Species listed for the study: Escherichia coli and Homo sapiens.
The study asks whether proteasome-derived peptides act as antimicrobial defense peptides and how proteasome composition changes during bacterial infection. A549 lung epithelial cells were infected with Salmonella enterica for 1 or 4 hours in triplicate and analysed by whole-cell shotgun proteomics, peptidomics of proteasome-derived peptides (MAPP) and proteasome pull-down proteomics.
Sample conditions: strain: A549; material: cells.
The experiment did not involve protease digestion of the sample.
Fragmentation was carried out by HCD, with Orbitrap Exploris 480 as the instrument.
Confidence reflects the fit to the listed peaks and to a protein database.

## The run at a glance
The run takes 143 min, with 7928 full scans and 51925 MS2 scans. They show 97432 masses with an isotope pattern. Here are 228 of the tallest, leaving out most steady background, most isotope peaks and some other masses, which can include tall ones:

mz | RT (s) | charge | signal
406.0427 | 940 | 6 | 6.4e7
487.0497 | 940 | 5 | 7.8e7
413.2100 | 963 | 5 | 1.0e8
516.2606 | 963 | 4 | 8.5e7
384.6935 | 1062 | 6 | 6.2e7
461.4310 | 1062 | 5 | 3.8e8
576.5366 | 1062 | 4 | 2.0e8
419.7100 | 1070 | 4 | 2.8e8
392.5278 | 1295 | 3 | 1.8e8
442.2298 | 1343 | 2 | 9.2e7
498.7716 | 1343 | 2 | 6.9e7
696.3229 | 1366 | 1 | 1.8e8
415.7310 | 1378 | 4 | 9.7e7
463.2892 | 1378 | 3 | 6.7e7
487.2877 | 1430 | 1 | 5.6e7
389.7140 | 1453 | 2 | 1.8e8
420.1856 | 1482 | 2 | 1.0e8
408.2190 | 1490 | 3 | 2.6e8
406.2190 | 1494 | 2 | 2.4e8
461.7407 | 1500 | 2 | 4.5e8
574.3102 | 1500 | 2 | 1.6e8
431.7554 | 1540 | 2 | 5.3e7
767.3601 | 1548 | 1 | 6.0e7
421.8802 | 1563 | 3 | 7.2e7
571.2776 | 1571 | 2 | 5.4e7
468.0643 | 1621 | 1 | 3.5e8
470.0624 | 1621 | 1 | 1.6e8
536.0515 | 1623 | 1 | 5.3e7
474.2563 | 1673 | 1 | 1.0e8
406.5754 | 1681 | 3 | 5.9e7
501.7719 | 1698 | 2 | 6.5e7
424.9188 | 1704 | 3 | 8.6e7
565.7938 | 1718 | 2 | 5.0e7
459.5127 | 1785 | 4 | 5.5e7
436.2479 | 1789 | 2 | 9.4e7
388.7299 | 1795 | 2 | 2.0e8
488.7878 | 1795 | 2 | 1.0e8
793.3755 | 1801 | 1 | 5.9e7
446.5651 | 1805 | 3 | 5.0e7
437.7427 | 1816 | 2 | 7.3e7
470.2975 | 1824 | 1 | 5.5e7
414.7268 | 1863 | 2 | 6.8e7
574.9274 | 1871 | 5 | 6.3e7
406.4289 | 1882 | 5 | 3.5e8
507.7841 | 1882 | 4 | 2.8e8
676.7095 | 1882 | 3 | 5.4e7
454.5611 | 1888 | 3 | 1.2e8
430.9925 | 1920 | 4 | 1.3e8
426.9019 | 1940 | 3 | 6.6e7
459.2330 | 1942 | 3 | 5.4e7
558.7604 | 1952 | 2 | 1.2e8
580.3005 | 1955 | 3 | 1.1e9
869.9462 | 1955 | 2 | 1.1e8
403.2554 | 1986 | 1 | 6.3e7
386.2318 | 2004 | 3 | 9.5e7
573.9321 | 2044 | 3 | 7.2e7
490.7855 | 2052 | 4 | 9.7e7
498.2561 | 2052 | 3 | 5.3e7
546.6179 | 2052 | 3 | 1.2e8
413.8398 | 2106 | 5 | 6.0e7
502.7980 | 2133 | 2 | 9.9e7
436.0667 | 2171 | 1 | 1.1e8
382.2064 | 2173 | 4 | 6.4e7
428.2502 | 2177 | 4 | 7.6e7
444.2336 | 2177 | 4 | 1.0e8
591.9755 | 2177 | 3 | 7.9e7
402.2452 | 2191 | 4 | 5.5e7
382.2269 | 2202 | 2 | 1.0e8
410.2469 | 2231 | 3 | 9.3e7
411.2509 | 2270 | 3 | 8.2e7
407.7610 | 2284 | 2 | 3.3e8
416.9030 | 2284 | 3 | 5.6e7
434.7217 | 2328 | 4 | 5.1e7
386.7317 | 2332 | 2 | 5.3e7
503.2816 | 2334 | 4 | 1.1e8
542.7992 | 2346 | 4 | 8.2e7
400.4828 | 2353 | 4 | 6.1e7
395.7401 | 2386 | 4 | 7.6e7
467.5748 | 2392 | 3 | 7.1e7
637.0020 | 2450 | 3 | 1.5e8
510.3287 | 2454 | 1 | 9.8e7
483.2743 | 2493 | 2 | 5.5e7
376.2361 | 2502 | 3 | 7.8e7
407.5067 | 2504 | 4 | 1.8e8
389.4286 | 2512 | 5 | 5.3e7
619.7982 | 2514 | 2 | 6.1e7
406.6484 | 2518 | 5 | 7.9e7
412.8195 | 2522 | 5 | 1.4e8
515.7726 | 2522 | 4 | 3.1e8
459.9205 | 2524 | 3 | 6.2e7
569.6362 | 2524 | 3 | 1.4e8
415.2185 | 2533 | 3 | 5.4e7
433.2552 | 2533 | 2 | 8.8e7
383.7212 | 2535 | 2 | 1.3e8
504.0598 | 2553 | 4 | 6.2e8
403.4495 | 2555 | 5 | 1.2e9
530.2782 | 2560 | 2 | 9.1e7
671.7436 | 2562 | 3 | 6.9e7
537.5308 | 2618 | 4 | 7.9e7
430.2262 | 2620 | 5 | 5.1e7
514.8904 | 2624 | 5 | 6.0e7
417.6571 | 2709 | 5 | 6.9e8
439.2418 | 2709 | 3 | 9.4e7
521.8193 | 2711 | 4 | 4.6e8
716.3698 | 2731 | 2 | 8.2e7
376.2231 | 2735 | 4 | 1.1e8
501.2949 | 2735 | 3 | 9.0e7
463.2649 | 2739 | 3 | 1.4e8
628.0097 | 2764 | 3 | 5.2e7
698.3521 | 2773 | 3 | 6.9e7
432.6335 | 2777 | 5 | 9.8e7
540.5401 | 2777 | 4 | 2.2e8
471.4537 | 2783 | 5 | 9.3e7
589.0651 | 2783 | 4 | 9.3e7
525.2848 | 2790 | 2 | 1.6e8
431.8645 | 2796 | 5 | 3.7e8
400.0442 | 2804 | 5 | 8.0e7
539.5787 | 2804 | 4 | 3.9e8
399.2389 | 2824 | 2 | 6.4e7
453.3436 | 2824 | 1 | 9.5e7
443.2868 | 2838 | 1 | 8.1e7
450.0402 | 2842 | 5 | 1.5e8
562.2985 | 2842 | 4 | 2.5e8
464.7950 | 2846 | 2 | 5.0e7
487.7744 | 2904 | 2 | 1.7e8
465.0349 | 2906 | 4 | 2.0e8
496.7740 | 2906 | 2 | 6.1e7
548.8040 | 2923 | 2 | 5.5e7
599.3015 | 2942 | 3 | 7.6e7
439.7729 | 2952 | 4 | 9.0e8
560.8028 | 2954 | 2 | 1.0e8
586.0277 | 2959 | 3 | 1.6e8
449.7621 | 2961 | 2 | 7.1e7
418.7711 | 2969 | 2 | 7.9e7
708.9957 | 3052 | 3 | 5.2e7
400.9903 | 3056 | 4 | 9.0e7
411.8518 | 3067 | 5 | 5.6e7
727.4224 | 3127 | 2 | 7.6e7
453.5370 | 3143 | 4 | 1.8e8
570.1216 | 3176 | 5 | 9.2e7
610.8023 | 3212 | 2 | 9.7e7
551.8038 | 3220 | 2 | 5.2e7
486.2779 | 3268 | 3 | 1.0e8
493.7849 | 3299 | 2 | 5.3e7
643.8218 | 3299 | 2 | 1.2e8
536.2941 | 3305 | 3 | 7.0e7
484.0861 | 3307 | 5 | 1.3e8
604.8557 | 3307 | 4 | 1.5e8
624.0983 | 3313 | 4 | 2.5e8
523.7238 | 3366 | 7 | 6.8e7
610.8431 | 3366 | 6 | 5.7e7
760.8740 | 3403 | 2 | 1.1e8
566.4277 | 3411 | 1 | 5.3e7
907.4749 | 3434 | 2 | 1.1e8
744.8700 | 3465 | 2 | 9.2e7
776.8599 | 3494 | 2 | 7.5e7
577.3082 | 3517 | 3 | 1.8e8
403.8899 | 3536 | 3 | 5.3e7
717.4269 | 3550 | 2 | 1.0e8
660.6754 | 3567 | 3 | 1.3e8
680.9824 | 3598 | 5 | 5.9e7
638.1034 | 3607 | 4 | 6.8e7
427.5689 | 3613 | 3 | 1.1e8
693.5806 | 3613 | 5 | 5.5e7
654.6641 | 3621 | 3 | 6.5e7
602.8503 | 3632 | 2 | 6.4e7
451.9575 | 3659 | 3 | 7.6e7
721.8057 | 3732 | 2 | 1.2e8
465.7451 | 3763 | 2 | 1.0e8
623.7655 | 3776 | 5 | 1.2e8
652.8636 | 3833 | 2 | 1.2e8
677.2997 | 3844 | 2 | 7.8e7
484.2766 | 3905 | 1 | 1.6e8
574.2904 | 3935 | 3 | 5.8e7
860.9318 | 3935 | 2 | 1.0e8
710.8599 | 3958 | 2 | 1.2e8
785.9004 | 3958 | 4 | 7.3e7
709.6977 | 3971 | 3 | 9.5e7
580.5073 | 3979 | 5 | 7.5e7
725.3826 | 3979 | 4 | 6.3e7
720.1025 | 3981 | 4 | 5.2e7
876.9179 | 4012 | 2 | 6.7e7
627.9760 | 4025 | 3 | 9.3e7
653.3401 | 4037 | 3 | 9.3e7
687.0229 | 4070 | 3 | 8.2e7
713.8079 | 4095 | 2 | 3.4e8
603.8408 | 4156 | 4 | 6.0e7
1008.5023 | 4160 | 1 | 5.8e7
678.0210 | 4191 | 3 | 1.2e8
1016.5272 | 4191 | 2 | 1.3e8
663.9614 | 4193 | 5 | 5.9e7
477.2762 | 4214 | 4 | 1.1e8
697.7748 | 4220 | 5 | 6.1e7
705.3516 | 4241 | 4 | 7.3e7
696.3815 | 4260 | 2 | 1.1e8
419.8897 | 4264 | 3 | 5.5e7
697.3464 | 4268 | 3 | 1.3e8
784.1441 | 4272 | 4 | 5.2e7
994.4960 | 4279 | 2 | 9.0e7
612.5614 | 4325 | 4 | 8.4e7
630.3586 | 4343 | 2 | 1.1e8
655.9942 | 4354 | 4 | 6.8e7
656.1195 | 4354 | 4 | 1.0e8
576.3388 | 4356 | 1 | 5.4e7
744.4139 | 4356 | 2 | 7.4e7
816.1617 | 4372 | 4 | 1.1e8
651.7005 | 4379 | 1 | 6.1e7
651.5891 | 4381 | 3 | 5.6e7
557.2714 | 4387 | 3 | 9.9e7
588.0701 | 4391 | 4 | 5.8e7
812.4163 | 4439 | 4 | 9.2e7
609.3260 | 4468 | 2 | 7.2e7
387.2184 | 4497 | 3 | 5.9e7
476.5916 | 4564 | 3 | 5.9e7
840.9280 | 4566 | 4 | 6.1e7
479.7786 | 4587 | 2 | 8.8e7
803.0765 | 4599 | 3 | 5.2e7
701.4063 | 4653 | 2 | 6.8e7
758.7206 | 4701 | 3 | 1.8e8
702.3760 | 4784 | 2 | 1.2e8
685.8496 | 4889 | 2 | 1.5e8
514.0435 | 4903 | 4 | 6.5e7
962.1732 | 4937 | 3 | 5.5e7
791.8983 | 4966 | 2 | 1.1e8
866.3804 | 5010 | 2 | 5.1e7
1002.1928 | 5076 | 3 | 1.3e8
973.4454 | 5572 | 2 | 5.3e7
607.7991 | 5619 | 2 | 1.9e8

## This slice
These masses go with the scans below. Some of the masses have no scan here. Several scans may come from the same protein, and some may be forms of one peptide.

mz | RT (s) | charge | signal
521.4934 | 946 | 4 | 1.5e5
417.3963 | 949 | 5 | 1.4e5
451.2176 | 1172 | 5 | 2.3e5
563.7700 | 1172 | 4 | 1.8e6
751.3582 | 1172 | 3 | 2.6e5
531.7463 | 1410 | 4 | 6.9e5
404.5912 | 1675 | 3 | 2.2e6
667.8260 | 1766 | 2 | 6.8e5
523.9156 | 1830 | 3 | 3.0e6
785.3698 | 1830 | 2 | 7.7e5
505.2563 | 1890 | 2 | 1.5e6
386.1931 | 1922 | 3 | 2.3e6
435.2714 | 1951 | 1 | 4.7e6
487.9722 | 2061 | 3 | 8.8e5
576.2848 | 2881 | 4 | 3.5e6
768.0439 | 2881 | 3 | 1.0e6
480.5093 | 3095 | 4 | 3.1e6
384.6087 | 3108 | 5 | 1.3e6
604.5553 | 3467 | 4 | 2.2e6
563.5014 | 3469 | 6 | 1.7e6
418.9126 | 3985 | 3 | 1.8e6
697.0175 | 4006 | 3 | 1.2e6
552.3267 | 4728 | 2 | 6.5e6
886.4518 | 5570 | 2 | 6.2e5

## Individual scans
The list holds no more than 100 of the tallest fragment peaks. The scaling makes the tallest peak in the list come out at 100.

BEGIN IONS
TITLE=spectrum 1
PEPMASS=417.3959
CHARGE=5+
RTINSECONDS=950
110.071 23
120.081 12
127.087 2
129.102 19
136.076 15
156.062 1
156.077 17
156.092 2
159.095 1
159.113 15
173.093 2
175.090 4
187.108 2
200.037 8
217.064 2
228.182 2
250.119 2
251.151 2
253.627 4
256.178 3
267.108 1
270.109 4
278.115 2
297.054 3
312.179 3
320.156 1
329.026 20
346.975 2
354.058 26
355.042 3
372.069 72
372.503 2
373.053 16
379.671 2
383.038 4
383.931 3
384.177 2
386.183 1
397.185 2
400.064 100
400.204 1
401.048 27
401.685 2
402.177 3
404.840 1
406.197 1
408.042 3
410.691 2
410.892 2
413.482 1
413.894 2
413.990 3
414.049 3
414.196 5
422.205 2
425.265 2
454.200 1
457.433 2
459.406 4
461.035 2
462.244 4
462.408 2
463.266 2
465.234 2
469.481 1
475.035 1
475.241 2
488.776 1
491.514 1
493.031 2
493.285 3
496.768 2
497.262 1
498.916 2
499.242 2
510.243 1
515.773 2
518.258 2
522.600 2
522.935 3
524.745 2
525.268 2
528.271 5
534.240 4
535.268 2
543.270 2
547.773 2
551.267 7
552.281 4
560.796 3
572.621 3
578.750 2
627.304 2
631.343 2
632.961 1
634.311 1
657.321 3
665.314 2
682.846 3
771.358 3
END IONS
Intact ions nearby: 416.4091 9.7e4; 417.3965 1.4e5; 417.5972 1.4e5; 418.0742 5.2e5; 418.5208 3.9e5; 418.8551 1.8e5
ID: QERHPGDSKNYNECIRH
Conf.: 99%
From: Ubiquitin-conjugating enzyme E2 Z (UBE2Z, Q9H832)
Peak identities:
- y1, 156.077
- y2, 312.179
- y3, 425.265
- y4, 528.271
- y5, 657.321
- y6, 771.358
- y6++, 386.183
- y8++, 524.745
- b4, 551.267
- b7++, 410.691
- b8++, 454.200
- b9++, 518.258
- y5-H2O++, 320.156
- b3-NH3, 397.185
- b4-NH3, 534.240
- b7-H2O++, 401.685
- b7-NH3++, 402.177
- p-NH3^5, 413.990
- immonium H, 110.071
- immonium Y, 136.076

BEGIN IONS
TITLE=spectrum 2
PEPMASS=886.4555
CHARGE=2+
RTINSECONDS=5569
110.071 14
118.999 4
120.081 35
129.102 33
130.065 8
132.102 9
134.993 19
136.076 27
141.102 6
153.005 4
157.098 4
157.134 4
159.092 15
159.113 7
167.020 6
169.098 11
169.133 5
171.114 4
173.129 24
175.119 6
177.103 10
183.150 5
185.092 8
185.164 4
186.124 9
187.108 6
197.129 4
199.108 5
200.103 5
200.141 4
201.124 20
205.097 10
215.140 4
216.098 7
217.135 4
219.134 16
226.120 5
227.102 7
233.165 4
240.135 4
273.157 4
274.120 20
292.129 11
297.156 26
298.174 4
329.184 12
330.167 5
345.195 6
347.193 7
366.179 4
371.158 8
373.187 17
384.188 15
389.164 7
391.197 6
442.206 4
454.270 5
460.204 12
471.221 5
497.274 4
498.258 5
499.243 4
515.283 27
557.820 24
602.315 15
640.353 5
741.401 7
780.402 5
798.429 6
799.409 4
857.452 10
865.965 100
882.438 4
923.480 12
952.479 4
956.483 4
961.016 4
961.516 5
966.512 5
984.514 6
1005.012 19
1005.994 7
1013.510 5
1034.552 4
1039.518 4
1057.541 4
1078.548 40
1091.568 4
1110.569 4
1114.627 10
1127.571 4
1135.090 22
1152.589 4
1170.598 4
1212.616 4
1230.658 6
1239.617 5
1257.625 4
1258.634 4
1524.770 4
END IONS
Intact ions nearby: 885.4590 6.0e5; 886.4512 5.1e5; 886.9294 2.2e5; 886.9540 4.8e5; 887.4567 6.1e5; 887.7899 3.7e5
ID: SILGTWTGPAWSPAQSI
Conf.: 99%
From: Ubiquitin-conjugating enzyme E2 Z (UBE2Z, Q9H832)
Peak identities:
- y1, 132.102
- y2, 219.134
- y3, 347.193
- y5, 515.283
- y6, 602.315
- y9, 956.483
- y10, 1013.510
- b2, 201.124
- b10, 984.514
- b11, 1170.598
- b12, 1257.625
- y3-H2O, 329.184
- y3-NH3, 330.167
- y5-H2O, 497.274
- y5-NH3, 498.258
- b5-H2O, 454.270
- b6-H2O, 640.353
- b7-H2O, 741.401
- b10-H2O, 966.512
- b11-H2O, 1152.589
- b12-H2O, 1239.617
- a2, 173.129
- GPA internal, 226.120
- PAQ internal, 297.156
- SPAQ internal, 384.188
- WTGP internal, 442.206
- immonium W, 159.092
- b12 iso1, 1258.634

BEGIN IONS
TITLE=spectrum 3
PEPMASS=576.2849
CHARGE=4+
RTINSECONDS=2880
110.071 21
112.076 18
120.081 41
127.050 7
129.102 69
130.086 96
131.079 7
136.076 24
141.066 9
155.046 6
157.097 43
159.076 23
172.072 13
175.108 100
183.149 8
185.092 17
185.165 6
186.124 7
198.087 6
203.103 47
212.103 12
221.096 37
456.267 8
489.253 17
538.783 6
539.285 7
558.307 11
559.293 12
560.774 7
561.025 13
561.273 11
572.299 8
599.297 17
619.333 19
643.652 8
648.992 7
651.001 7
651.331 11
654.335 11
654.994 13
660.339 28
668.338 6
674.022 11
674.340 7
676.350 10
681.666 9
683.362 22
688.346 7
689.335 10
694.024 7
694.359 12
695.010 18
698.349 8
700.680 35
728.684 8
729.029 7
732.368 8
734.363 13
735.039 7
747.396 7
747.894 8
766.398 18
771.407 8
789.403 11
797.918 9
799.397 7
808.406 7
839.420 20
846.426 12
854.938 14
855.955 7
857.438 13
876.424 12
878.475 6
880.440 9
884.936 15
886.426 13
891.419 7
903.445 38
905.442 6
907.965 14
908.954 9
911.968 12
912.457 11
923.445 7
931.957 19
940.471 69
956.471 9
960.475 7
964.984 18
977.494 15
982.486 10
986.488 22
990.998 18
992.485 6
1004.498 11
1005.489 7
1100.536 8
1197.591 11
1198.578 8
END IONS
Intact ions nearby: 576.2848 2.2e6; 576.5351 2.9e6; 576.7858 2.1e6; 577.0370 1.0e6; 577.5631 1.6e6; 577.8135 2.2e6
ID: TTGNNTVRFNPNFYRNGKVC
Conf.: 99%
From: Ubiquitin-conjugating enzyme E2 Z (UBE2Z, Q9H832)
Peak identities:
- y2, 221.096
- y6, 676.350
- y7, 839.420
- y8, 986.488
- y9, 1100.536
- y10, 1197.591
- y10++, 599.297
- y14++, 857.438
- y15++, 907.965
- y16++, 964.984
- y16+++, 643.652
- y17+++, 681.666
- y18+++, 700.680
- y19+++, 734.363
- b2, 203.103
- y13-NH3++, 799.397
- y16-NH3++, 956.471
- b2-H2O, 185.092
- a2, 175.108
- RNGK internal, 456.267
- immonium F, 120.081
- immonium Y, 136.076

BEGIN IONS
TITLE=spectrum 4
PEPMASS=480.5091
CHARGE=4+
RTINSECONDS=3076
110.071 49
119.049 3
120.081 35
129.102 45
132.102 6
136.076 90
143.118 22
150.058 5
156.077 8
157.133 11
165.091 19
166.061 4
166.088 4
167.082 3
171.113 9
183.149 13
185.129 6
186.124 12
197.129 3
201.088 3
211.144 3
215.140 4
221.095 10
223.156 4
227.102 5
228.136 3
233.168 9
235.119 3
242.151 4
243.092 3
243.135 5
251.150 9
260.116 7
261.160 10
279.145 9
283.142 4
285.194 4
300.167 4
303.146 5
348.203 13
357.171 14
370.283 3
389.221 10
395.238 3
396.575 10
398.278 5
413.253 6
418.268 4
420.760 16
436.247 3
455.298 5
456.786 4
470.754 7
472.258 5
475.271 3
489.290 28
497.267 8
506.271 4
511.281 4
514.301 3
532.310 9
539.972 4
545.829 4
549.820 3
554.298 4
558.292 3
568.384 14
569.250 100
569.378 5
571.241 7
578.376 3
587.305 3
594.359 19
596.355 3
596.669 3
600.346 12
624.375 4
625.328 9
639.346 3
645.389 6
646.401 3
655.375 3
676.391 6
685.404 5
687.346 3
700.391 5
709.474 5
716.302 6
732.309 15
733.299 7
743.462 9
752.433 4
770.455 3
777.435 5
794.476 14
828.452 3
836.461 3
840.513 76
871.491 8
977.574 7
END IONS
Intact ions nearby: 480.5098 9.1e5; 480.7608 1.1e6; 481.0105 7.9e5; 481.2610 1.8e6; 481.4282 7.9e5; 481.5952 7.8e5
ID: RCPPDYPIHPPRVKLM
Conf.: 99%
From: Ubiquitin-conjugating enzyme E2 Z (UBE2Z, Q9H832)
Peak identities:
- y1, 150.058
- y5, 646.401
- y6, 743.462
- y7, 840.513
- y7++, 420.760
- y8, 977.574
- y8++, 489.290
- y9++, 545.829
- y10++, 594.359
- y10+++, 396.575
- b2, 260.116
- b3, 357.171
- b5, 569.250
- b6, 732.309
- b2-NH3, 243.092
- PI-CO internal, 183.149
- PI internal, 211.144
- IH-CO internal, 223.156
- HP internal, 235.119
- IH internal, 251.150
- PIH internal, 348.203
- PPRVK internal, 578.376
- immonium H, 110.071
- immonium Y, 136.076

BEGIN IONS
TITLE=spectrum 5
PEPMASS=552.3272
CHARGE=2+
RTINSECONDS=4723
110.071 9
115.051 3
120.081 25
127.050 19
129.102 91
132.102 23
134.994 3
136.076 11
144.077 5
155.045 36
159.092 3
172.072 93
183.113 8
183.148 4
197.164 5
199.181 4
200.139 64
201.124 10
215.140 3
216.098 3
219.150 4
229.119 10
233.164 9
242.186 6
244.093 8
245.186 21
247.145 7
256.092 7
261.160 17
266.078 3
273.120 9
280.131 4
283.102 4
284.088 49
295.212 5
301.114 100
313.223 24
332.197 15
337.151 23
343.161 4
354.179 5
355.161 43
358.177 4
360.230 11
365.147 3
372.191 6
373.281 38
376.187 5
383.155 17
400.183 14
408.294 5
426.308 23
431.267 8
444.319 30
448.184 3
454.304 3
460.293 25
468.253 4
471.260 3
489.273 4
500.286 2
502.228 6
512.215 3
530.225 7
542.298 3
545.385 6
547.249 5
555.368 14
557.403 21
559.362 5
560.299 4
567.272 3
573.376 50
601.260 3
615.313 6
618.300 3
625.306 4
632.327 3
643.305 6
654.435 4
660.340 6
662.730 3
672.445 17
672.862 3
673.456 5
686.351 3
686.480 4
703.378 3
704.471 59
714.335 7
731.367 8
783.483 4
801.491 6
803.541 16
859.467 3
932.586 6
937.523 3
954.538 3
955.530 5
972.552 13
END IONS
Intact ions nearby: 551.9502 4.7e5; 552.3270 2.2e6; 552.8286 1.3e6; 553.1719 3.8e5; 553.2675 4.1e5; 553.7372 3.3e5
ID: GNEVFLAKLI
Conf.: 99%
From: T-complex protein 1 subunit theta (CCT8, P50990)
Peak identities:
- y1, 132.102
- y2, 245.186
- y3, 373.281
- y4, 444.319
- y5, 557.403
- y6, 704.471
- y7, 803.541
- y8, 932.586
- b2, 172.072
- b3, 301.114
- b4, 400.183
- b5, 547.249
- b6, 660.340
- b7, 731.367
- b8, 859.467
- b9, 972.552
- y4-H2O, 426.308
- b2-NH3, 155.045
- b3-H2O, 283.102
- b3-NH3, 284.088
- b4-NH3, 383.155
- b5-NH3, 530.225
- b6-NH3, 643.305
- b9-H2O, 954.538
- b9-NH3, 955.530
- a2, 144.077
- a3, 273.120
- a7, 703.378
- AK internal, 200.139
- EV-CO internal, 201.124
- NE-CO internal, 216.098
- VF-CO internal, 219.150
- EV internal, 229.119
- FL-CO internal, 233.164
- KL internal, 242.186
- NE internal, 244.093
- VF internal, 247.145
- FL internal, 261.160
- LAK internal, 313.223
- FLA internal, 332.197
- NEV internal, 343.161
- EVF-H2O internal, 358.177
- VFL internal, 360.230
- EVF internal, 376.187
- VFLA internal, 431.267
- FLAK internal, 460.293
- EVFL internal, 489.273
- immonium F, 120.081

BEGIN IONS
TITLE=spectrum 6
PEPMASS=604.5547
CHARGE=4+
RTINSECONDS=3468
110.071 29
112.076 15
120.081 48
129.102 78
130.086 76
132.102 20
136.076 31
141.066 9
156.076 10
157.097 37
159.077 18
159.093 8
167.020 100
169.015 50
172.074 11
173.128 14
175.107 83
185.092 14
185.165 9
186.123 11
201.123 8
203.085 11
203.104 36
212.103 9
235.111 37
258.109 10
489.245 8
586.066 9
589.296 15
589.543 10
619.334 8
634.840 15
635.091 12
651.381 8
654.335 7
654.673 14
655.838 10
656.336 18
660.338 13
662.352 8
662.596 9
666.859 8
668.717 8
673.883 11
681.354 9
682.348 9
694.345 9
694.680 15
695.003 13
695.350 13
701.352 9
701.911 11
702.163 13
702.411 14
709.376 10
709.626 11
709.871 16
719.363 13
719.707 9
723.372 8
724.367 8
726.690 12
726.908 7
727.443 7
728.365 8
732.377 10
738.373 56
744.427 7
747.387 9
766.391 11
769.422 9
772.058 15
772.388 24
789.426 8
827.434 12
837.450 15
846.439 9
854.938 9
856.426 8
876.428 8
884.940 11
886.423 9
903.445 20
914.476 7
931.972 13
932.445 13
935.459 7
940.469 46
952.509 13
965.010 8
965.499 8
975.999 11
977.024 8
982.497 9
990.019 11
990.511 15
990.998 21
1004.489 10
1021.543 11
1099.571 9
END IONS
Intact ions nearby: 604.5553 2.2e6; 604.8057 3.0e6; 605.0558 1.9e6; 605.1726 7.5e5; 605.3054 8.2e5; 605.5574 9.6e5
Relative to scan 3, this peptide measures about 113.08 Da heavier. The peaks in common include that scan's b2. Shifted by that mass, divided by the ion's charge: that scan's y7 to 952.509 (y8 here), y8 to 1099.571 (y9 here), y10++ to 655.838 (y11++ here), y16++ to 1021.543 (y17++ here), y16+++ to 681.354 (y17+++ here).
ID: TTGNNTVRFNPNFYRNGKVCL
Conf.: 99%
From: Ubiquitin-conjugating enzyme E2 Z (UBE2Z, Q9H832)
Peak identities:
- y1, 132.102
- y2, 235.111
- y8, 952.509
- y9, 1099.571
- y11++, 655.838
- y17++, 1021.543
- y17+++, 681.354
- y18+++, 719.363
- y19+++, 738.373
- y20+++, 772.058
- b2, 203.104
- b18+++, 694.680
- b2-H2O, 185.092
- a2, 175.107
- immonium F, 120.081
- immonium Y, 136.076
- y20+++ iso1, 772.388

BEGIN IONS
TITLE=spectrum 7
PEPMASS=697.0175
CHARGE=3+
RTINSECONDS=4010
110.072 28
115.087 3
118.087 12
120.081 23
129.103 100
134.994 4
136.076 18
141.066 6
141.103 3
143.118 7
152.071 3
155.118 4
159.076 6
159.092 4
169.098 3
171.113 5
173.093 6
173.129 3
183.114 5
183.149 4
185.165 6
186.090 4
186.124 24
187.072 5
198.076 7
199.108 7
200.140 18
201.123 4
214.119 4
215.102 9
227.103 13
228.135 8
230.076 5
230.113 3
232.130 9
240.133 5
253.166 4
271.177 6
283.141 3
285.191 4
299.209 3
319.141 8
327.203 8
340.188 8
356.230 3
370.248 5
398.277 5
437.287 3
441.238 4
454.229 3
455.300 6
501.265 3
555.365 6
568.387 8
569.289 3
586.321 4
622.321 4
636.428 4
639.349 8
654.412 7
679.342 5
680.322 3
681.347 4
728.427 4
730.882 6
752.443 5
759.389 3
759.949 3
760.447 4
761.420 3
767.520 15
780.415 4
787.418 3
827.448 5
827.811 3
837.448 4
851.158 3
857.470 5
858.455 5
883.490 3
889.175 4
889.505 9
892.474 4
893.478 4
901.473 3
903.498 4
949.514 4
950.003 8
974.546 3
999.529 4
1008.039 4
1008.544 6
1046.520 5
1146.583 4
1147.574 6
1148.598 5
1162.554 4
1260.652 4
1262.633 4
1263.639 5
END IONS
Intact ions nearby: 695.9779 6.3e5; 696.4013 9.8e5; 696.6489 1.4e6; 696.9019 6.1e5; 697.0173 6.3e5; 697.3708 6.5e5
ID: ADTGANVVVTGGKVADMALHY
Conf.: 90%
From: T-complex protein 1 subunit theta (CCT8, P50990)
Peak identities:
- y2, 319.141
- y12, 1262.633
- y13++, 681.347
- y14++, 730.882
- y15++, 780.415
- y16++, 837.448
- y18++, 901.473
- b2, 187.072
- y18-H2O++, 892.474
- a2, 159.076
- immonium H, 110.072
- immonium Y, 136.076
- y12 iso1, 1263.639

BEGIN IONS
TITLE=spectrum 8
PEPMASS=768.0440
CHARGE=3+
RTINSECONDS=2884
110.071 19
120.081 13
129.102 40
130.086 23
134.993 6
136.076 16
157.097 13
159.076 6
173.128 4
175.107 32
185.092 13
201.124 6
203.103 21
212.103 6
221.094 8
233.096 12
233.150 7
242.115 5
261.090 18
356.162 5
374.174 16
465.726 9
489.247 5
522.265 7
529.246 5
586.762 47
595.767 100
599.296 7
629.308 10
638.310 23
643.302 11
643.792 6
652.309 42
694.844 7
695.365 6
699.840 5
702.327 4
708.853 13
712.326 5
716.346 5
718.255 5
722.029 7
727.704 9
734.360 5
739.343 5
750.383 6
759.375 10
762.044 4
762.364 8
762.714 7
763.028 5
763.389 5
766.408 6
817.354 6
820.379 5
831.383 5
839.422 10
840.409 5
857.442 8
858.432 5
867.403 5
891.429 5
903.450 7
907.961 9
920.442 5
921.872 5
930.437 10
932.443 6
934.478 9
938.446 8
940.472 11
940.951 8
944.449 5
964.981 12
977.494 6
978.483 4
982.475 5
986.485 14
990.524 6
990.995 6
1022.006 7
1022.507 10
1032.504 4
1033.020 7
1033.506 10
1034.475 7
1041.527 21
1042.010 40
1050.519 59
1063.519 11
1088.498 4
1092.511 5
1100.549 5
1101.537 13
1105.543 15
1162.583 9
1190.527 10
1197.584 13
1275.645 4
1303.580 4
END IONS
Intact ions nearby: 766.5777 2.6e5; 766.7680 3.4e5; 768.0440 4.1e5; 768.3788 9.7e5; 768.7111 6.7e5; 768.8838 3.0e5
The same neutral mass as scan 3, at another charge and at about the same time. Recurring here: that scan's y8, y9, y10, y10++, y14++, y15++, y16++ and y19+++.
ID: TTGNNTVRFNPNFYRNGKVC
Conf.: 99%
From: Ubiquitin-conjugating enzyme E2 Z (UBE2Z, Q9H832)
Peak identities:
- y2, 221.094
- y7, 839.422
- y8, 986.485
- y9, 1100.549
- y10, 1197.584
- y10++, 599.296
- y14++, 857.442
- y15++, 907.961
- y16++, 964.981
- y17++, 1022.006
- y18++, 1050.519
- y19+++, 734.360
- b2, 203.103
- b4, 374.174
- b10, 1105.543
- b18++, 1041.527
- y18-NH3++, 1042.010
- y19-NH3++, 1092.511
- b2-H2O, 185.092
- b3-H2O, 242.115
- b4-H2O, 356.162
- b10-NH3, 1088.498
- b18-H2O++, 1032.504
- b18-NH3++, 1033.020
- a2, 175.107
- p-H2O+++, 762.044
- p-NH3+++, 762.364
- immonium F, 120.081
- immonium Y, 136.076
- y17++ iso1, 1022.507

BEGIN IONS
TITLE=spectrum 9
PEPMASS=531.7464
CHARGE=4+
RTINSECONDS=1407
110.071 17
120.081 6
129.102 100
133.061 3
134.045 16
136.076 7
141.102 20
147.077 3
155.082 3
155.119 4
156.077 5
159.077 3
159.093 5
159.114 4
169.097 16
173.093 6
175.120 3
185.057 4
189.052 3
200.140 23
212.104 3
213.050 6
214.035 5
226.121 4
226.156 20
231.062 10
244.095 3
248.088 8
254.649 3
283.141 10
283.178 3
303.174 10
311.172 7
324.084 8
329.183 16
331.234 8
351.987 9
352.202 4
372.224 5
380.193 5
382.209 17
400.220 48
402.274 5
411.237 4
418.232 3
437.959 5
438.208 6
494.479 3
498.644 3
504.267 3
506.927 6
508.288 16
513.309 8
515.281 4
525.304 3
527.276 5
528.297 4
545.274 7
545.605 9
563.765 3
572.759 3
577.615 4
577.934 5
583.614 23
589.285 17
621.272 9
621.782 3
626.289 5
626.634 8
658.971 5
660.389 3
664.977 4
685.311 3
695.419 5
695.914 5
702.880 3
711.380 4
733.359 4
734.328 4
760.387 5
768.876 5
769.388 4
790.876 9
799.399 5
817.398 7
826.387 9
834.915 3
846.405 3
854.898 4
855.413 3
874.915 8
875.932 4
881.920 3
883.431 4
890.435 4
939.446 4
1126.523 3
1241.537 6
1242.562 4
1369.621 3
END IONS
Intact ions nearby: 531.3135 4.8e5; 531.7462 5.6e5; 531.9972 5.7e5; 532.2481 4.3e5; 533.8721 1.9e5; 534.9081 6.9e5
ID: PAGGPKPPSGKKDWDDDQND
Conf.: 99%
From: T-complex protein 1 subunit theta (CCT8, P50990)
Peak identities:
- y1, 134.045
- y2, 248.088
- b2, 169.097
- b3, 226.121
- b4, 283.141
- b5, 380.193
- b6, 508.288
- b6++, 254.649
- b7++, 303.174
- b15+++, 506.927
- b16++, 817.398
- b16+++, 545.274
- b17++, 874.915
- b17+++, 583.614
- y2-NH3, 231.062
- a2, 141.102
- GGP internal, 212.104
- GPK internal, 283.178
- KKD internal, 372.224
- immonium W, 159.093
- b16+++ iso1, 545.605

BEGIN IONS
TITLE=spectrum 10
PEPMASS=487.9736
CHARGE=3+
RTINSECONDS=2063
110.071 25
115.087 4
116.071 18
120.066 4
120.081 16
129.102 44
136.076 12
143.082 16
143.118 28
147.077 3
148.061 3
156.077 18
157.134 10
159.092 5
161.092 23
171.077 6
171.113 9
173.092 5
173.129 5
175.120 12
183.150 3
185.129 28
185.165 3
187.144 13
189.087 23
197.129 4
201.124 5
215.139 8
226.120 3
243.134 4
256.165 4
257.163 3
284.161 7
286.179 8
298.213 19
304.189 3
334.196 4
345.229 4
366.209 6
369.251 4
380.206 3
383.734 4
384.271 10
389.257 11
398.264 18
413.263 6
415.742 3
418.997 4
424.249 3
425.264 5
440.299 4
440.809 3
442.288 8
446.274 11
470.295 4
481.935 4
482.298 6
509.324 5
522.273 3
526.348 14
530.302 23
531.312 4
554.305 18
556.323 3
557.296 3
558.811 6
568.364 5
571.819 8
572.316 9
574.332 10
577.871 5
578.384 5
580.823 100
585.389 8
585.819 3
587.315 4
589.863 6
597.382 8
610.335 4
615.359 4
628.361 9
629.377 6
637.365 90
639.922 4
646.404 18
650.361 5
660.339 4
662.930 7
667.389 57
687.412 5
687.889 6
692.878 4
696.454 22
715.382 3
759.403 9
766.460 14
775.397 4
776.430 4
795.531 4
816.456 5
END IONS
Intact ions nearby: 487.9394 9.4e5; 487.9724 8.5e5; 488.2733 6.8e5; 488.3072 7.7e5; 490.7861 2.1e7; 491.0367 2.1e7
ID: GLIRQKVLERLH
Conf.: 99%
From: Ubiquitin-conjugating enzyme E2 Z (UBE2Z, Q9H832)
Peak identities:
- y1, 156.077
- y3, 425.264
- y4, 554.305
- y5, 667.389
- y5++, 334.196
- y6, 766.460
- y6++, 383.734
- y9++, 589.863
- y10++, 646.404
- b2, 171.113
- b4, 440.299
- b5, 568.364
- b6, 696.454
- b7, 795.531
- b7++, 398.264
- b10++, 597.382
- y5-NH3, 650.361
- b7-H2O++, 389.257
- a2, 143.118
- p-NH3+++, 482.298
- RQK internal, 413.263
- IRQK internal, 526.348
- immonium H, 110.071
Apparently also in the isolation window: STITSREIQTAVR, charge 3, m/z 487.94; its peaks: y1 175.120, b2 189.087, y4 446.274, y5 574.332, b7 775.397, y7 816.456

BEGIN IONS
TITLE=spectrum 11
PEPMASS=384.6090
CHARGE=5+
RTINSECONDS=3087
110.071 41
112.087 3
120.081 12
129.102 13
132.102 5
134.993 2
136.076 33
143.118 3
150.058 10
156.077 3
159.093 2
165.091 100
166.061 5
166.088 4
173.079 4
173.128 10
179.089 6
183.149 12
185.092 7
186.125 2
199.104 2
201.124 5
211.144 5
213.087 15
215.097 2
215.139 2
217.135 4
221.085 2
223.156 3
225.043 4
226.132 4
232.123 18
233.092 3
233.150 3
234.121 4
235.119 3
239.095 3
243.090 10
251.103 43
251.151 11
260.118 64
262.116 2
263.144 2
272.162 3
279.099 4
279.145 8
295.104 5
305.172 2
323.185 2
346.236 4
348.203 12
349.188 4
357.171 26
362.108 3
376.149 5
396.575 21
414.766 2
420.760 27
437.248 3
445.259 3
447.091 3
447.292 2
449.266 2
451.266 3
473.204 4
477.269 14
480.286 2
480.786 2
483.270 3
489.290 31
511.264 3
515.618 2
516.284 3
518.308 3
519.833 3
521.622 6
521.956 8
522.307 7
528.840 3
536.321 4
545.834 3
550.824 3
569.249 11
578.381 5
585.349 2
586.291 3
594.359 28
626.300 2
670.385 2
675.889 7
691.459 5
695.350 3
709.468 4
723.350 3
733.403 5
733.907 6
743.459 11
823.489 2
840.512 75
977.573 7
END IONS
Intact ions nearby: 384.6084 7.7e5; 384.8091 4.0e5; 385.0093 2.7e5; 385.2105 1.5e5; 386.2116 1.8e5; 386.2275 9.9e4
The same neutral mass as scan 4, in a different charge state and at about the same time. The peaks in common include that scan's y6, y7, y7++, y8, y8++, y9++, y10++ and y10+++.
ID: RCPPDYPIHPPRVKLM
Conf.: 99%
From: Ubiquitin-conjugating enzyme E2 Z (UBE2Z, Q9H832)
Peak identities:
- y1, 150.058
- y2, 263.144
- y6, 743.459
- y7, 840.512
- y7++, 420.760
- y8, 977.573
- y8++, 489.290
- y9++, 545.834
- y10++, 594.359
- y10+++, 396.575
- y11++, 675.889
- y12++, 733.403
- y13+++, 521.622
- b2, 260.118
- b3, 357.171
- b3++, 179.089
- b5, 569.249
- y7-NH3, 823.489
- b2-NH3, 243.090
- a2, 232.123
- PI-CO internal, 183.149
- PD-CO internal, 185.092
- PI internal, 211.144
- PD internal, 213.087
- IH-CO internal, 223.156
- HP internal, 235.119
- DY-CO internal, 251.103
- IH internal, 251.151
- DY internal, 279.099
- PIH internal, 348.203
- PDY internal, 376.149
- PIHP internal, 445.259
- PPDY internal, 473.204
- YPIH internal, 511.264
- PPRVK internal, 578.381
- PDYPI internal, 586.291
- PPRVKL internal, 691.459
- PDYPIH internal, 723.350
- immonium H, 110.071
- immonium R-NH3, 112.087
- immonium Y, 136.076
- y13+++ iso1, 521.956
- y12++ iso1, 733.907

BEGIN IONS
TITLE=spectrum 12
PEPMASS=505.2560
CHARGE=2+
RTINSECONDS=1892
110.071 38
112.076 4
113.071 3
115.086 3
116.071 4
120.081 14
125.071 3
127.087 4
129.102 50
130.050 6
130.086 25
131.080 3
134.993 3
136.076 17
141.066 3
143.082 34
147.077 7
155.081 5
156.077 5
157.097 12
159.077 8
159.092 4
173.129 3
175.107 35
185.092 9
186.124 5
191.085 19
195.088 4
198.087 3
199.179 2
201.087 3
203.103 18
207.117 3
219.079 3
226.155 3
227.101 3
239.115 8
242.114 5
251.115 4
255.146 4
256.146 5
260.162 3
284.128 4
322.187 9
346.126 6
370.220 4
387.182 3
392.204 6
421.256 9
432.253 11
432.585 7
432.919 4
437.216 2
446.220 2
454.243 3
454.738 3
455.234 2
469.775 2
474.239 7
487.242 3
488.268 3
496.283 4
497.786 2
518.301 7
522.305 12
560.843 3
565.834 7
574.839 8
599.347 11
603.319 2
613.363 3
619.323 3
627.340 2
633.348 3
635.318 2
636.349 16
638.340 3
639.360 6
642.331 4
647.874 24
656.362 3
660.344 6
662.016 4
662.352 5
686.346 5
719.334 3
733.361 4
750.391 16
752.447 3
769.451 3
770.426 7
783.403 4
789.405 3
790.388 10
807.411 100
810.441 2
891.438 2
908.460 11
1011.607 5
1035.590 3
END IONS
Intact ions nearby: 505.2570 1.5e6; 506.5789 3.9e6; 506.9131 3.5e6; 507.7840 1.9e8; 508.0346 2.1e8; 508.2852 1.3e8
ID: TTGNNTVRF
Conf.: 99%
From: Ubiquitin-conjugating enzyme E2 Z (UBE2Z, Q9H832)
Peak identities:
- y2, 322.187
- y3, 421.256
- y4, 522.305
- y5, 636.349
- y6, 750.391
- y7, 807.411
- y8, 908.460
- y8++, 454.738
- b2, 203.103
- y5-NH3, 619.323
- y6-NH3, 733.361
- y7-H2O, 789.405
- y7-NH3, 790.388
- y8-NH3, 891.438
- y8-NH3++, 446.220
- b2-H2O, 185.092
- b3-H2O, 242.114
- a2, 175.107
- immonium F, 120.081

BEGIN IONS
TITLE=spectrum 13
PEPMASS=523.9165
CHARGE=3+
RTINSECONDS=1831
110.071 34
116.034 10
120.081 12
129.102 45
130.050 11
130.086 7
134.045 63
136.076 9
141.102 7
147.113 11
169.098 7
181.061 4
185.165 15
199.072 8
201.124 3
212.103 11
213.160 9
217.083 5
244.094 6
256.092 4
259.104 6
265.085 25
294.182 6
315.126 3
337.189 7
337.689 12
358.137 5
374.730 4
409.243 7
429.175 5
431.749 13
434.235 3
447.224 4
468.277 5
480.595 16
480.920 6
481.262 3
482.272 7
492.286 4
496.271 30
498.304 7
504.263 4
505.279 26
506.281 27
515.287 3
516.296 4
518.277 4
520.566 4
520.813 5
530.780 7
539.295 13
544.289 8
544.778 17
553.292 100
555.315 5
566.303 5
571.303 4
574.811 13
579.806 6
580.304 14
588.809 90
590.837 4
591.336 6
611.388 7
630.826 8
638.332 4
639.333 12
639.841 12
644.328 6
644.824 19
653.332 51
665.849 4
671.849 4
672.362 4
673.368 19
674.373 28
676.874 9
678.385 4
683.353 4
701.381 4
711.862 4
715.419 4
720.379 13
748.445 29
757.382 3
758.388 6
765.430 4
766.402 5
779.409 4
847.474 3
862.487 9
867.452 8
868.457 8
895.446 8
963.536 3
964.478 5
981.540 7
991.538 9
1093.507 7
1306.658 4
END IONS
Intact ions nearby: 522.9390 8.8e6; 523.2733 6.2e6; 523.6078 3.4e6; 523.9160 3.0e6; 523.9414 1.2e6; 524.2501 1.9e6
ID: VLERLHNENAEMD
Conf.: 99%
From: Ubiquitin-conjugating enzyme E2 Z (UBE2Z, Q9H832)
Peak identities:
- y1, 134.045
- y2, 265.085
- b2, 213.160
- b4, 498.304
- b5, 611.388
- b6, 748.445
- b6++, 374.730
- b7, 862.487
- b7++, 431.749
- b8, 991.538
- b8++, 496.271
- b9++, 553.292
- b10++, 588.809
- b11++, 653.332
- y1-H2O, 116.034
- b9-H2O++, 544.289
- b9-NH3++, 544.778
- b10-H2O++, 579.806
- b11-H2O++, 644.328
- b11-NH3++, 644.824
- a2, 185.165
- a8, 963.536
- NE internal, 244.094
- NEN internal, 358.137
- NENA internal, 429.175
- immonium H, 110.071

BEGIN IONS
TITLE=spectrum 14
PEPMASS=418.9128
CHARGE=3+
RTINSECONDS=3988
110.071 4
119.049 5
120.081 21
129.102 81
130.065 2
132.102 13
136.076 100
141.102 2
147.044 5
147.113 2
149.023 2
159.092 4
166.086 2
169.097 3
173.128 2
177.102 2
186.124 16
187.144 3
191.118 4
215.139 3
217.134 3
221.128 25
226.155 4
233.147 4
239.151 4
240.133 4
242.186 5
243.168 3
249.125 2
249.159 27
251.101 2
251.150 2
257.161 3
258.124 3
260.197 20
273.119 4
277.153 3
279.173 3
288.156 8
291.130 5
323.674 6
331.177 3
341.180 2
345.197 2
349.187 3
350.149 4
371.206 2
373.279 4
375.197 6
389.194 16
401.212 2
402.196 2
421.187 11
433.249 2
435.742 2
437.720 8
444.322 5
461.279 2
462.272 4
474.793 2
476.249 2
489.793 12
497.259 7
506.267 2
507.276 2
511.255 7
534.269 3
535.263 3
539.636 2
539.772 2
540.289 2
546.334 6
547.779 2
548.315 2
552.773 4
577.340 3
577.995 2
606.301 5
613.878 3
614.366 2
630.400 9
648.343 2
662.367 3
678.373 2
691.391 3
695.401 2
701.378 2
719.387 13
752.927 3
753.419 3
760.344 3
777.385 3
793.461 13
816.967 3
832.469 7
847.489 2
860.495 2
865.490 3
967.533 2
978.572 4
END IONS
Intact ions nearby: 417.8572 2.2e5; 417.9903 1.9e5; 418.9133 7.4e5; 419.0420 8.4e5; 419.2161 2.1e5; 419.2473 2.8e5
ID: YLGKYWAIKL
Conf.: 99%
From: T-complex protein 1 subunit theta (CCT8, P50990)
Peak identities:
- y1, 132.102
- y2, 260.197
- y3, 373.279
- y3++, 187.144
- y4, 444.322
- y5, 630.400
- y6, 793.461
- y7++, 461.279
- y8, 978.572
- y8++, 489.793
- y9++, 546.334
- b2, 277.153
- b4, 462.272
- y2-H2O, 242.186
- y2-NH3, 243.168
- a2, 249.159
- GKY internal, 349.187
- WAI internal, 371.206
- YWA internal, 421.187
- YWAI internal, 534.269
- GKYW internal, 535.263
- immonium Y, 136.076
- immonium W, 159.092

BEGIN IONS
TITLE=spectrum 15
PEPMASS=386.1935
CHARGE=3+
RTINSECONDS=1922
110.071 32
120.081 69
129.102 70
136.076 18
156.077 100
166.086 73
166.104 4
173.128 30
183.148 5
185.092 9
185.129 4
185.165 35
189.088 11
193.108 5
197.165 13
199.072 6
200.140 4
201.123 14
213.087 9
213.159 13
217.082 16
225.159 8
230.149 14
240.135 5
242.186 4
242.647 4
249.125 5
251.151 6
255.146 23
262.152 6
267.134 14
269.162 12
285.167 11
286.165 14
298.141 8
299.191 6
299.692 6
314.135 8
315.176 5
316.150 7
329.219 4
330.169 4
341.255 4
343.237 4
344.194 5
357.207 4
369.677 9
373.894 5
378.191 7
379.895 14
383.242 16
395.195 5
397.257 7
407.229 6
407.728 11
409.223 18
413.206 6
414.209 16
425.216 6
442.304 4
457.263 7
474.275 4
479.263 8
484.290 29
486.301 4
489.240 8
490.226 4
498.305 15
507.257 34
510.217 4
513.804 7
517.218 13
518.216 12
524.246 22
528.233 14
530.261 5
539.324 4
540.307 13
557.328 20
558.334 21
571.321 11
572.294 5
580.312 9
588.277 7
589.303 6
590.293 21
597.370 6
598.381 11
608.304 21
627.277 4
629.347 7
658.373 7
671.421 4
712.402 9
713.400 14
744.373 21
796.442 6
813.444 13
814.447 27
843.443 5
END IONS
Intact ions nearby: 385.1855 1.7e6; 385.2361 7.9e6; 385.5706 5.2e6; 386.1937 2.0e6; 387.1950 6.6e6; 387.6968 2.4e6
ID: PDTVDMTKIH
Conf.: 99%
From: Ubiquitin-conjugating enzyme E2 Z (UBE2Z, Q9H832)
Peak identities:
- y1, 156.077
- y2, 269.162
- y3, 397.257
- y4, 498.305
- y5, 629.347
- y5++, 315.176
- y6, 744.373
- y7, 843.443
- y9++, 530.261
- b2, 213.087
- b3, 314.135
- b4, 413.206
- b5, 528.233
- y2-H2O, 251.151
- b4-H2O, 395.195
- b5-H2O, 510.217
- a2, 185.092
- DTV-H2O internal, 298.141
- DTV internal, 316.150
- TKI internal, 343.237
- MTKI internal, 474.275
- immonium H, 110.071
Apparently also in the isolation window: RQECLDSRF, charge 3, m/z 385.19; its peaks: y1 166.086, b2 285.167, y3 409.223, b3 414.209, b4 517.218, y4 524.246

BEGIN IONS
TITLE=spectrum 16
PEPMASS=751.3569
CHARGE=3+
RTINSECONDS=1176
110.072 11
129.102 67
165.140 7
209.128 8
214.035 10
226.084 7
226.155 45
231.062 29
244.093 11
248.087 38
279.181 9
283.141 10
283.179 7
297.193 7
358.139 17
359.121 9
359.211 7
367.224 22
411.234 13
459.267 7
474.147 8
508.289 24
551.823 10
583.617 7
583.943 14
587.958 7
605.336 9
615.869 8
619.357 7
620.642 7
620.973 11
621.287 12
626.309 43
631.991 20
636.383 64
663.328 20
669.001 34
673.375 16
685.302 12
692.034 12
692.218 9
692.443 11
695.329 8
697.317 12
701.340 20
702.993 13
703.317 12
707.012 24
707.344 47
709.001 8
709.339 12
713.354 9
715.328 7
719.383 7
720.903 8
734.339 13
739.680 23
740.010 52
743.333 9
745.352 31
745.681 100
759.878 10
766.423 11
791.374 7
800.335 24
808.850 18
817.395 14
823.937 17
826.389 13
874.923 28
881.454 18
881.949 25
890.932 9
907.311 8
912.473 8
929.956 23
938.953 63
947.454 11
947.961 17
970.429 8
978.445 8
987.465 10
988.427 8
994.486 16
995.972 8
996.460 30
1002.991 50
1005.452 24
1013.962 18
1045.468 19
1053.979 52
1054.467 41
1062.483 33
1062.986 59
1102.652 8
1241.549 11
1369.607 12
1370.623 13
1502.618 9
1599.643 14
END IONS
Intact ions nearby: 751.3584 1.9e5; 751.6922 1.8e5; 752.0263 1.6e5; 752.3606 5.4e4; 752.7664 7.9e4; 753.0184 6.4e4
Relative to scan 9, this peptide measures about 128.09 Da heavier. Shared peaks include scan 9's y2. Shifted by that mass, divided by the ion's charge: that scan's b2 to 297.193 (b3 here), b4 to 411.234 (b5 here), b5 to 508.289 (b6 here), b6 to 636.383 (b7 here), b7++ to 367.224 (b8++ here).
ID: KPAGGPKPPSGKKDWDDDQND
Conf.: 99%
From: T-complex protein 1 subunit theta (CCT8, P50990)
Peak identities:
- y2, 248.087
- y7, 907.311
- y14++, 808.850
- y18++, 978.445
- y19++, 1013.962
- y20++, 1062.483
- b2, 226.155
- b3, 297.193
- b5, 411.234
- b6, 508.289
- b7, 636.383
- b8++, 367.224
- b10++, 459.267
- b12, 1102.652
- b12++, 551.823
- b13++, 615.869
- b14++, 673.375
- b15++, 766.423
- b16++, 823.937
- b17++, 881.454
- b18++, 938.953
- b19++, 1002.991
- y2-NH3, 231.062
- y3-H2O, 358.139
- y3-NH3, 359.121
- y4-NH3, 474.147
- y13-NH3, 1502.618
- y14-NH3, 1599.643
- y14-NH3++, 800.335
- y19-NH3++, 1005.452
- y20-NH3++, 1053.979
- b2-NH3, 209.128
- b3-H2O, 279.181
- b7-NH3, 619.357
- b18-H2O++, 929.956
- b19-NH3++, 994.486
- p-H2O+++, 745.352
- p-NH3+++, 745.681
- DQ internal, 244.093
- PAGG internal, 283.141
- GPK internal, 283.179
- b17++ iso1, 881.949
- y20++ iso1, 1062.986

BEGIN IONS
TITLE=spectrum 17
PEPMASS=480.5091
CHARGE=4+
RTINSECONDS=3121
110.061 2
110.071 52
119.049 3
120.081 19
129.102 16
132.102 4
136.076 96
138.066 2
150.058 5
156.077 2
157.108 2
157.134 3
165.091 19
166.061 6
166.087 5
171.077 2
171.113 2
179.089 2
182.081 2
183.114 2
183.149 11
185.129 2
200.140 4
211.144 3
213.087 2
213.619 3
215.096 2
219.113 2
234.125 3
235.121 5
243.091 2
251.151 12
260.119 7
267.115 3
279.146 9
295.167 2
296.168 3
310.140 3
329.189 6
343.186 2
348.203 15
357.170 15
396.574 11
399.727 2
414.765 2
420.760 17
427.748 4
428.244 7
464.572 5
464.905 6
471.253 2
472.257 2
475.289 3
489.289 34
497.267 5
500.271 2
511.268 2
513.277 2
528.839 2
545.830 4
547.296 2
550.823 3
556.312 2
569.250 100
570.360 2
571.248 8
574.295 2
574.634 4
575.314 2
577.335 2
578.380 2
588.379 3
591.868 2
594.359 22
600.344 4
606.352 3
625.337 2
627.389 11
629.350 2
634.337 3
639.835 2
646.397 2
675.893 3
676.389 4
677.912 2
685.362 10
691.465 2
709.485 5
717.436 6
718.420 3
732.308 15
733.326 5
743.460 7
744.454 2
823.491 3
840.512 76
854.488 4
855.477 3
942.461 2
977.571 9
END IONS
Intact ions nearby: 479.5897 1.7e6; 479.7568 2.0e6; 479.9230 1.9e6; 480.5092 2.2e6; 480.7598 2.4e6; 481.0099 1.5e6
The same precursor as scan 4. Shared peaks include that scan's y6, y7, y7++, y8, y8++, y9++, y10++ and y10+++.
ID: RCPPDYPIHPPRVKLM
Conf.: 99%
From: Ubiquitin-conjugating enzyme E2 Z (UBE2Z, Q9H832)
Peak identities:
- y1, 150.058
- y6, 743.460
- y7, 840.512
- y7++, 420.760
- y8, 977.571
- y8++, 489.289
- y9++, 545.830
- y10++, 594.359
- y10+++, 396.574
- y11++, 675.893
- b2, 260.119
- b3, 357.170
- b3++, 179.089
- b5, 569.250
- b6, 732.308
- y7-NH3, 823.491
- b2-NH3, 243.091
- PI-CO internal, 183.149
- PI internal, 211.144
- PD internal, 213.087
- HP internal, 235.121
- IH internal, 251.151
- PPD internal, 310.140
- PIH internal, 348.203
- YPIH internal, 511.268
- PPRVK internal, 578.380
- PPRVKL internal, 691.465
- immonium H, 110.071
- immonium Y, 136.076
- y11++ iso1, 676.389

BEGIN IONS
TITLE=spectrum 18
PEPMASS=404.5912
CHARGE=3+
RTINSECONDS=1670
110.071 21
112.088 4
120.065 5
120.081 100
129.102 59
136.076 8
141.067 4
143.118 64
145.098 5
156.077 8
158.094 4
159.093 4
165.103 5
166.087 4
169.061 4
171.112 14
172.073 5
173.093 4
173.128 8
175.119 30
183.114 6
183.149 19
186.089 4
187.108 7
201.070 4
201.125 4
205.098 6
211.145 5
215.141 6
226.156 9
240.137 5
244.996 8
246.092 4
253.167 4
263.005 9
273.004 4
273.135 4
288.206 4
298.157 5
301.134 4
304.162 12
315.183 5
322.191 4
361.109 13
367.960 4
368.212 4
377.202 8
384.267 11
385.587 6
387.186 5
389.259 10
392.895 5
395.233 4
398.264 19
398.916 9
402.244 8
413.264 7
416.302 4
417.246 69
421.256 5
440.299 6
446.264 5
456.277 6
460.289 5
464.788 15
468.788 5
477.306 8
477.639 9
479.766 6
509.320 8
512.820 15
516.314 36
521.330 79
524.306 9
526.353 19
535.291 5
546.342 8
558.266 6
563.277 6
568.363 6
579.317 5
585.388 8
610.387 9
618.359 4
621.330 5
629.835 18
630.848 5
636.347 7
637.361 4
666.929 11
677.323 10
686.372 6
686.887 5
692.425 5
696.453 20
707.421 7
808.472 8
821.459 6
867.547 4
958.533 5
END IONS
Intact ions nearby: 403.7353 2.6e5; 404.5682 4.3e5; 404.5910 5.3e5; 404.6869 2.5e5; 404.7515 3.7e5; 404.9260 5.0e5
Compared with scan 10, the neutral mass is about 250.15 Da lighter. Recurring here: that scan's b2, b4, b5, b6 and b7++. Shifted by that mass, divided by the ion's charge: that scan's y3 to 175.119 (y1 here), y4 to 304.162 (y2 here), y5 to 417.246 (y3 here), y6 to 516.314 (y4 here), y9++ to 464.788 (y7++ here).
ID: GLIRQKVLER
Conf.: 99%
From: Ubiquitin-conjugating enzyme E2 Z (UBE2Z, Q9H832)
Peak identities:
- y1, 175.119
- y2, 304.162
- y3, 417.246
- y4, 516.314
- y7++, 464.788
- y8++, 521.330
- y9+++, 385.587
- b2, 171.112
- b4, 440.299
- b5, 568.363
- b6, 696.453
- b7++, 398.264
- y1-NH3, 158.094
- y7-NH3++, 456.277
- y8-NH3++, 512.820
- b7-H2O++, 389.259
- a2, 143.118
- p-NH3+++, 398.916
- RQK internal, 413.264
- immonium R-NH3, 112.088

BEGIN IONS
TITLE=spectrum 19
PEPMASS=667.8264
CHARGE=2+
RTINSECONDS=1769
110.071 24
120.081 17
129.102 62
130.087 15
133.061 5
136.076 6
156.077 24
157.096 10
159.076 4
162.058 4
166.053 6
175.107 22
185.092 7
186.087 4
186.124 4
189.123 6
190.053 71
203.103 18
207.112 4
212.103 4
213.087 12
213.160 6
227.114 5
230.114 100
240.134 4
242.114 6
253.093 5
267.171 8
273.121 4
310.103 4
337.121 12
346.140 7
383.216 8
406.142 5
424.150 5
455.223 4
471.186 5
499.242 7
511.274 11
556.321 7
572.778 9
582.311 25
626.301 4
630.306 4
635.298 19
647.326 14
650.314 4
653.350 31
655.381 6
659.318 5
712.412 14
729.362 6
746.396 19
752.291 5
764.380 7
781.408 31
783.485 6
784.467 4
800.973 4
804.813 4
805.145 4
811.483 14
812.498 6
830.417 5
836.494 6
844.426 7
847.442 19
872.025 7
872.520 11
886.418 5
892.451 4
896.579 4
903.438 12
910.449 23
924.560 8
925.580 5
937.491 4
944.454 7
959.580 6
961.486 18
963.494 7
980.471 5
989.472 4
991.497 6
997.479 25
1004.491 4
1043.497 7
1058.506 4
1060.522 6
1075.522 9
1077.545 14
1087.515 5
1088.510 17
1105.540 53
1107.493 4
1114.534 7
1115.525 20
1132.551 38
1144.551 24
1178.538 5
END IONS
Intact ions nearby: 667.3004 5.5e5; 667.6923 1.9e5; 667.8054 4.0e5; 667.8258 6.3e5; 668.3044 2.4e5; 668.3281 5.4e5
Compared with scan 12, the neutral mass is about 325.14 Da heavier. The peaks in common include that scan's b2. Shifted by that mass: scan 12's y2 to 647.326 (y5 here), y3 to 746.396 (y6 here), y4 to 847.442 (y7 here), y5 to 961.486 (y8 here), y6 to 1075.522 (y9 here).
ID: TTGNNTVRFNPN
Conf.: 99%
From: Ubiquitin-conjugating enzyme E2 Z (UBE2Z, Q9H832)
Peak identities:
- y1, 133.061
- y2, 230.114
- y5, 647.326
- y6, 746.396
- y7, 847.442
- y8, 961.486
- y9, 1075.522
- y10, 1132.551
- b2, 203.103
- b8, 844.426
- b9, 991.497
- b10, 1105.540
- y2-H2O, 212.103
- y2-NH3, 213.087
- y5-NH3, 630.306
- y6-NH3, 729.362
- y7-NH3, 830.417
- y8-NH3, 944.454
- y9-NH3, 1058.506
- y10-H2O, 1114.534
- y10-NH3, 1115.525
- b2-H2O, 185.092
- b3-H2O, 242.114
- b5-NH3, 471.186
- b10-NH3, 1088.510
- a2, 175.107
- a10, 1077.545
- p-NH3++, 659.318
- TGN internal, 273.121
- immonium F, 120.081

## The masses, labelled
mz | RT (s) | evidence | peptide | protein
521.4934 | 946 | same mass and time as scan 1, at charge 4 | QERHPGDSKNYNECIRH | UBE2Z
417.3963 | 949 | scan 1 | QERHPGDSKNYNECIRH | UBE2Z
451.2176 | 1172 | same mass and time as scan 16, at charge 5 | KPAGGPKPPSGKKDWDDDQND | CCT8
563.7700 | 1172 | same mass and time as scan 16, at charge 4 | KPAGGPKPPSGKKDWDDDQND | CCT8
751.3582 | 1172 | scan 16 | KPAGGPKPPSGKKDWDDDQND | CCT8
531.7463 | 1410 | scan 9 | PAGGPKPPSGKKDWDDDQND | CCT8
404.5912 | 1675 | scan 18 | GLIRQKVLER | UBE2Z
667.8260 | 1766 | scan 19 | TTGNNTVRFNPN | UBE2Z
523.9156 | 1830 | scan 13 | VLERLHNENAEMD | UBE2Z
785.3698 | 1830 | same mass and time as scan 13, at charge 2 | VLERLHNENAEMD | UBE2Z
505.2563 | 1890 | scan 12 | TTGNNTVRF | UBE2Z
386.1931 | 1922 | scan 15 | PDTVDMTKIH | UBE2Z
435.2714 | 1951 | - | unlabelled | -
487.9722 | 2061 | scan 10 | GLIRQKVLERLH | UBE2Z
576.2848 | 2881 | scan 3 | TTGNNTVRFNPNFYRNGKVC | UBE2Z
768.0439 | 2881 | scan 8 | TTGNNTVRFNPNFYRNGKVC | UBE2Z
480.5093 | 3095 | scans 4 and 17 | RCPPDYPIHPPRVKLM | UBE2Z
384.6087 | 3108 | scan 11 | RCPPDYPIHPPRVKLM | UBE2Z
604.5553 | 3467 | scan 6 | TTGNNTVRFNPNFYRNGKVCL | UBE2Z
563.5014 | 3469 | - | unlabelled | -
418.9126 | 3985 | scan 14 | YLGKYWAIKL | CCT8
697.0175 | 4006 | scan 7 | ADTGANVVVTGGKVADMALHY | CCT8
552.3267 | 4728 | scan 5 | GNEVFLAKLI | CCT8
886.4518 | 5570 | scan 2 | SILGTWTGPAWSPAQSI | UBE2Z

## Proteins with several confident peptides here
- Scans 1, 2, 3, 4, 6, 8, 10, 11, 12, 13, 15, 17, 18 and 19: 11 peptides of Ubiquitin-conjugating enzyme E2 Z (UBE2Z, Q9H832). These scans cover residues 123-132, 153-206, 230-246 and 318-336 of its 354 residues.
- Scans 5, 7, 9, 14 and 16: 5 peptides of T-complex protein 1 subunit theta (CCT8, P50990). These scans cover residues 174-183, 284-304, 501-510 and 528-548 of its 548 residues.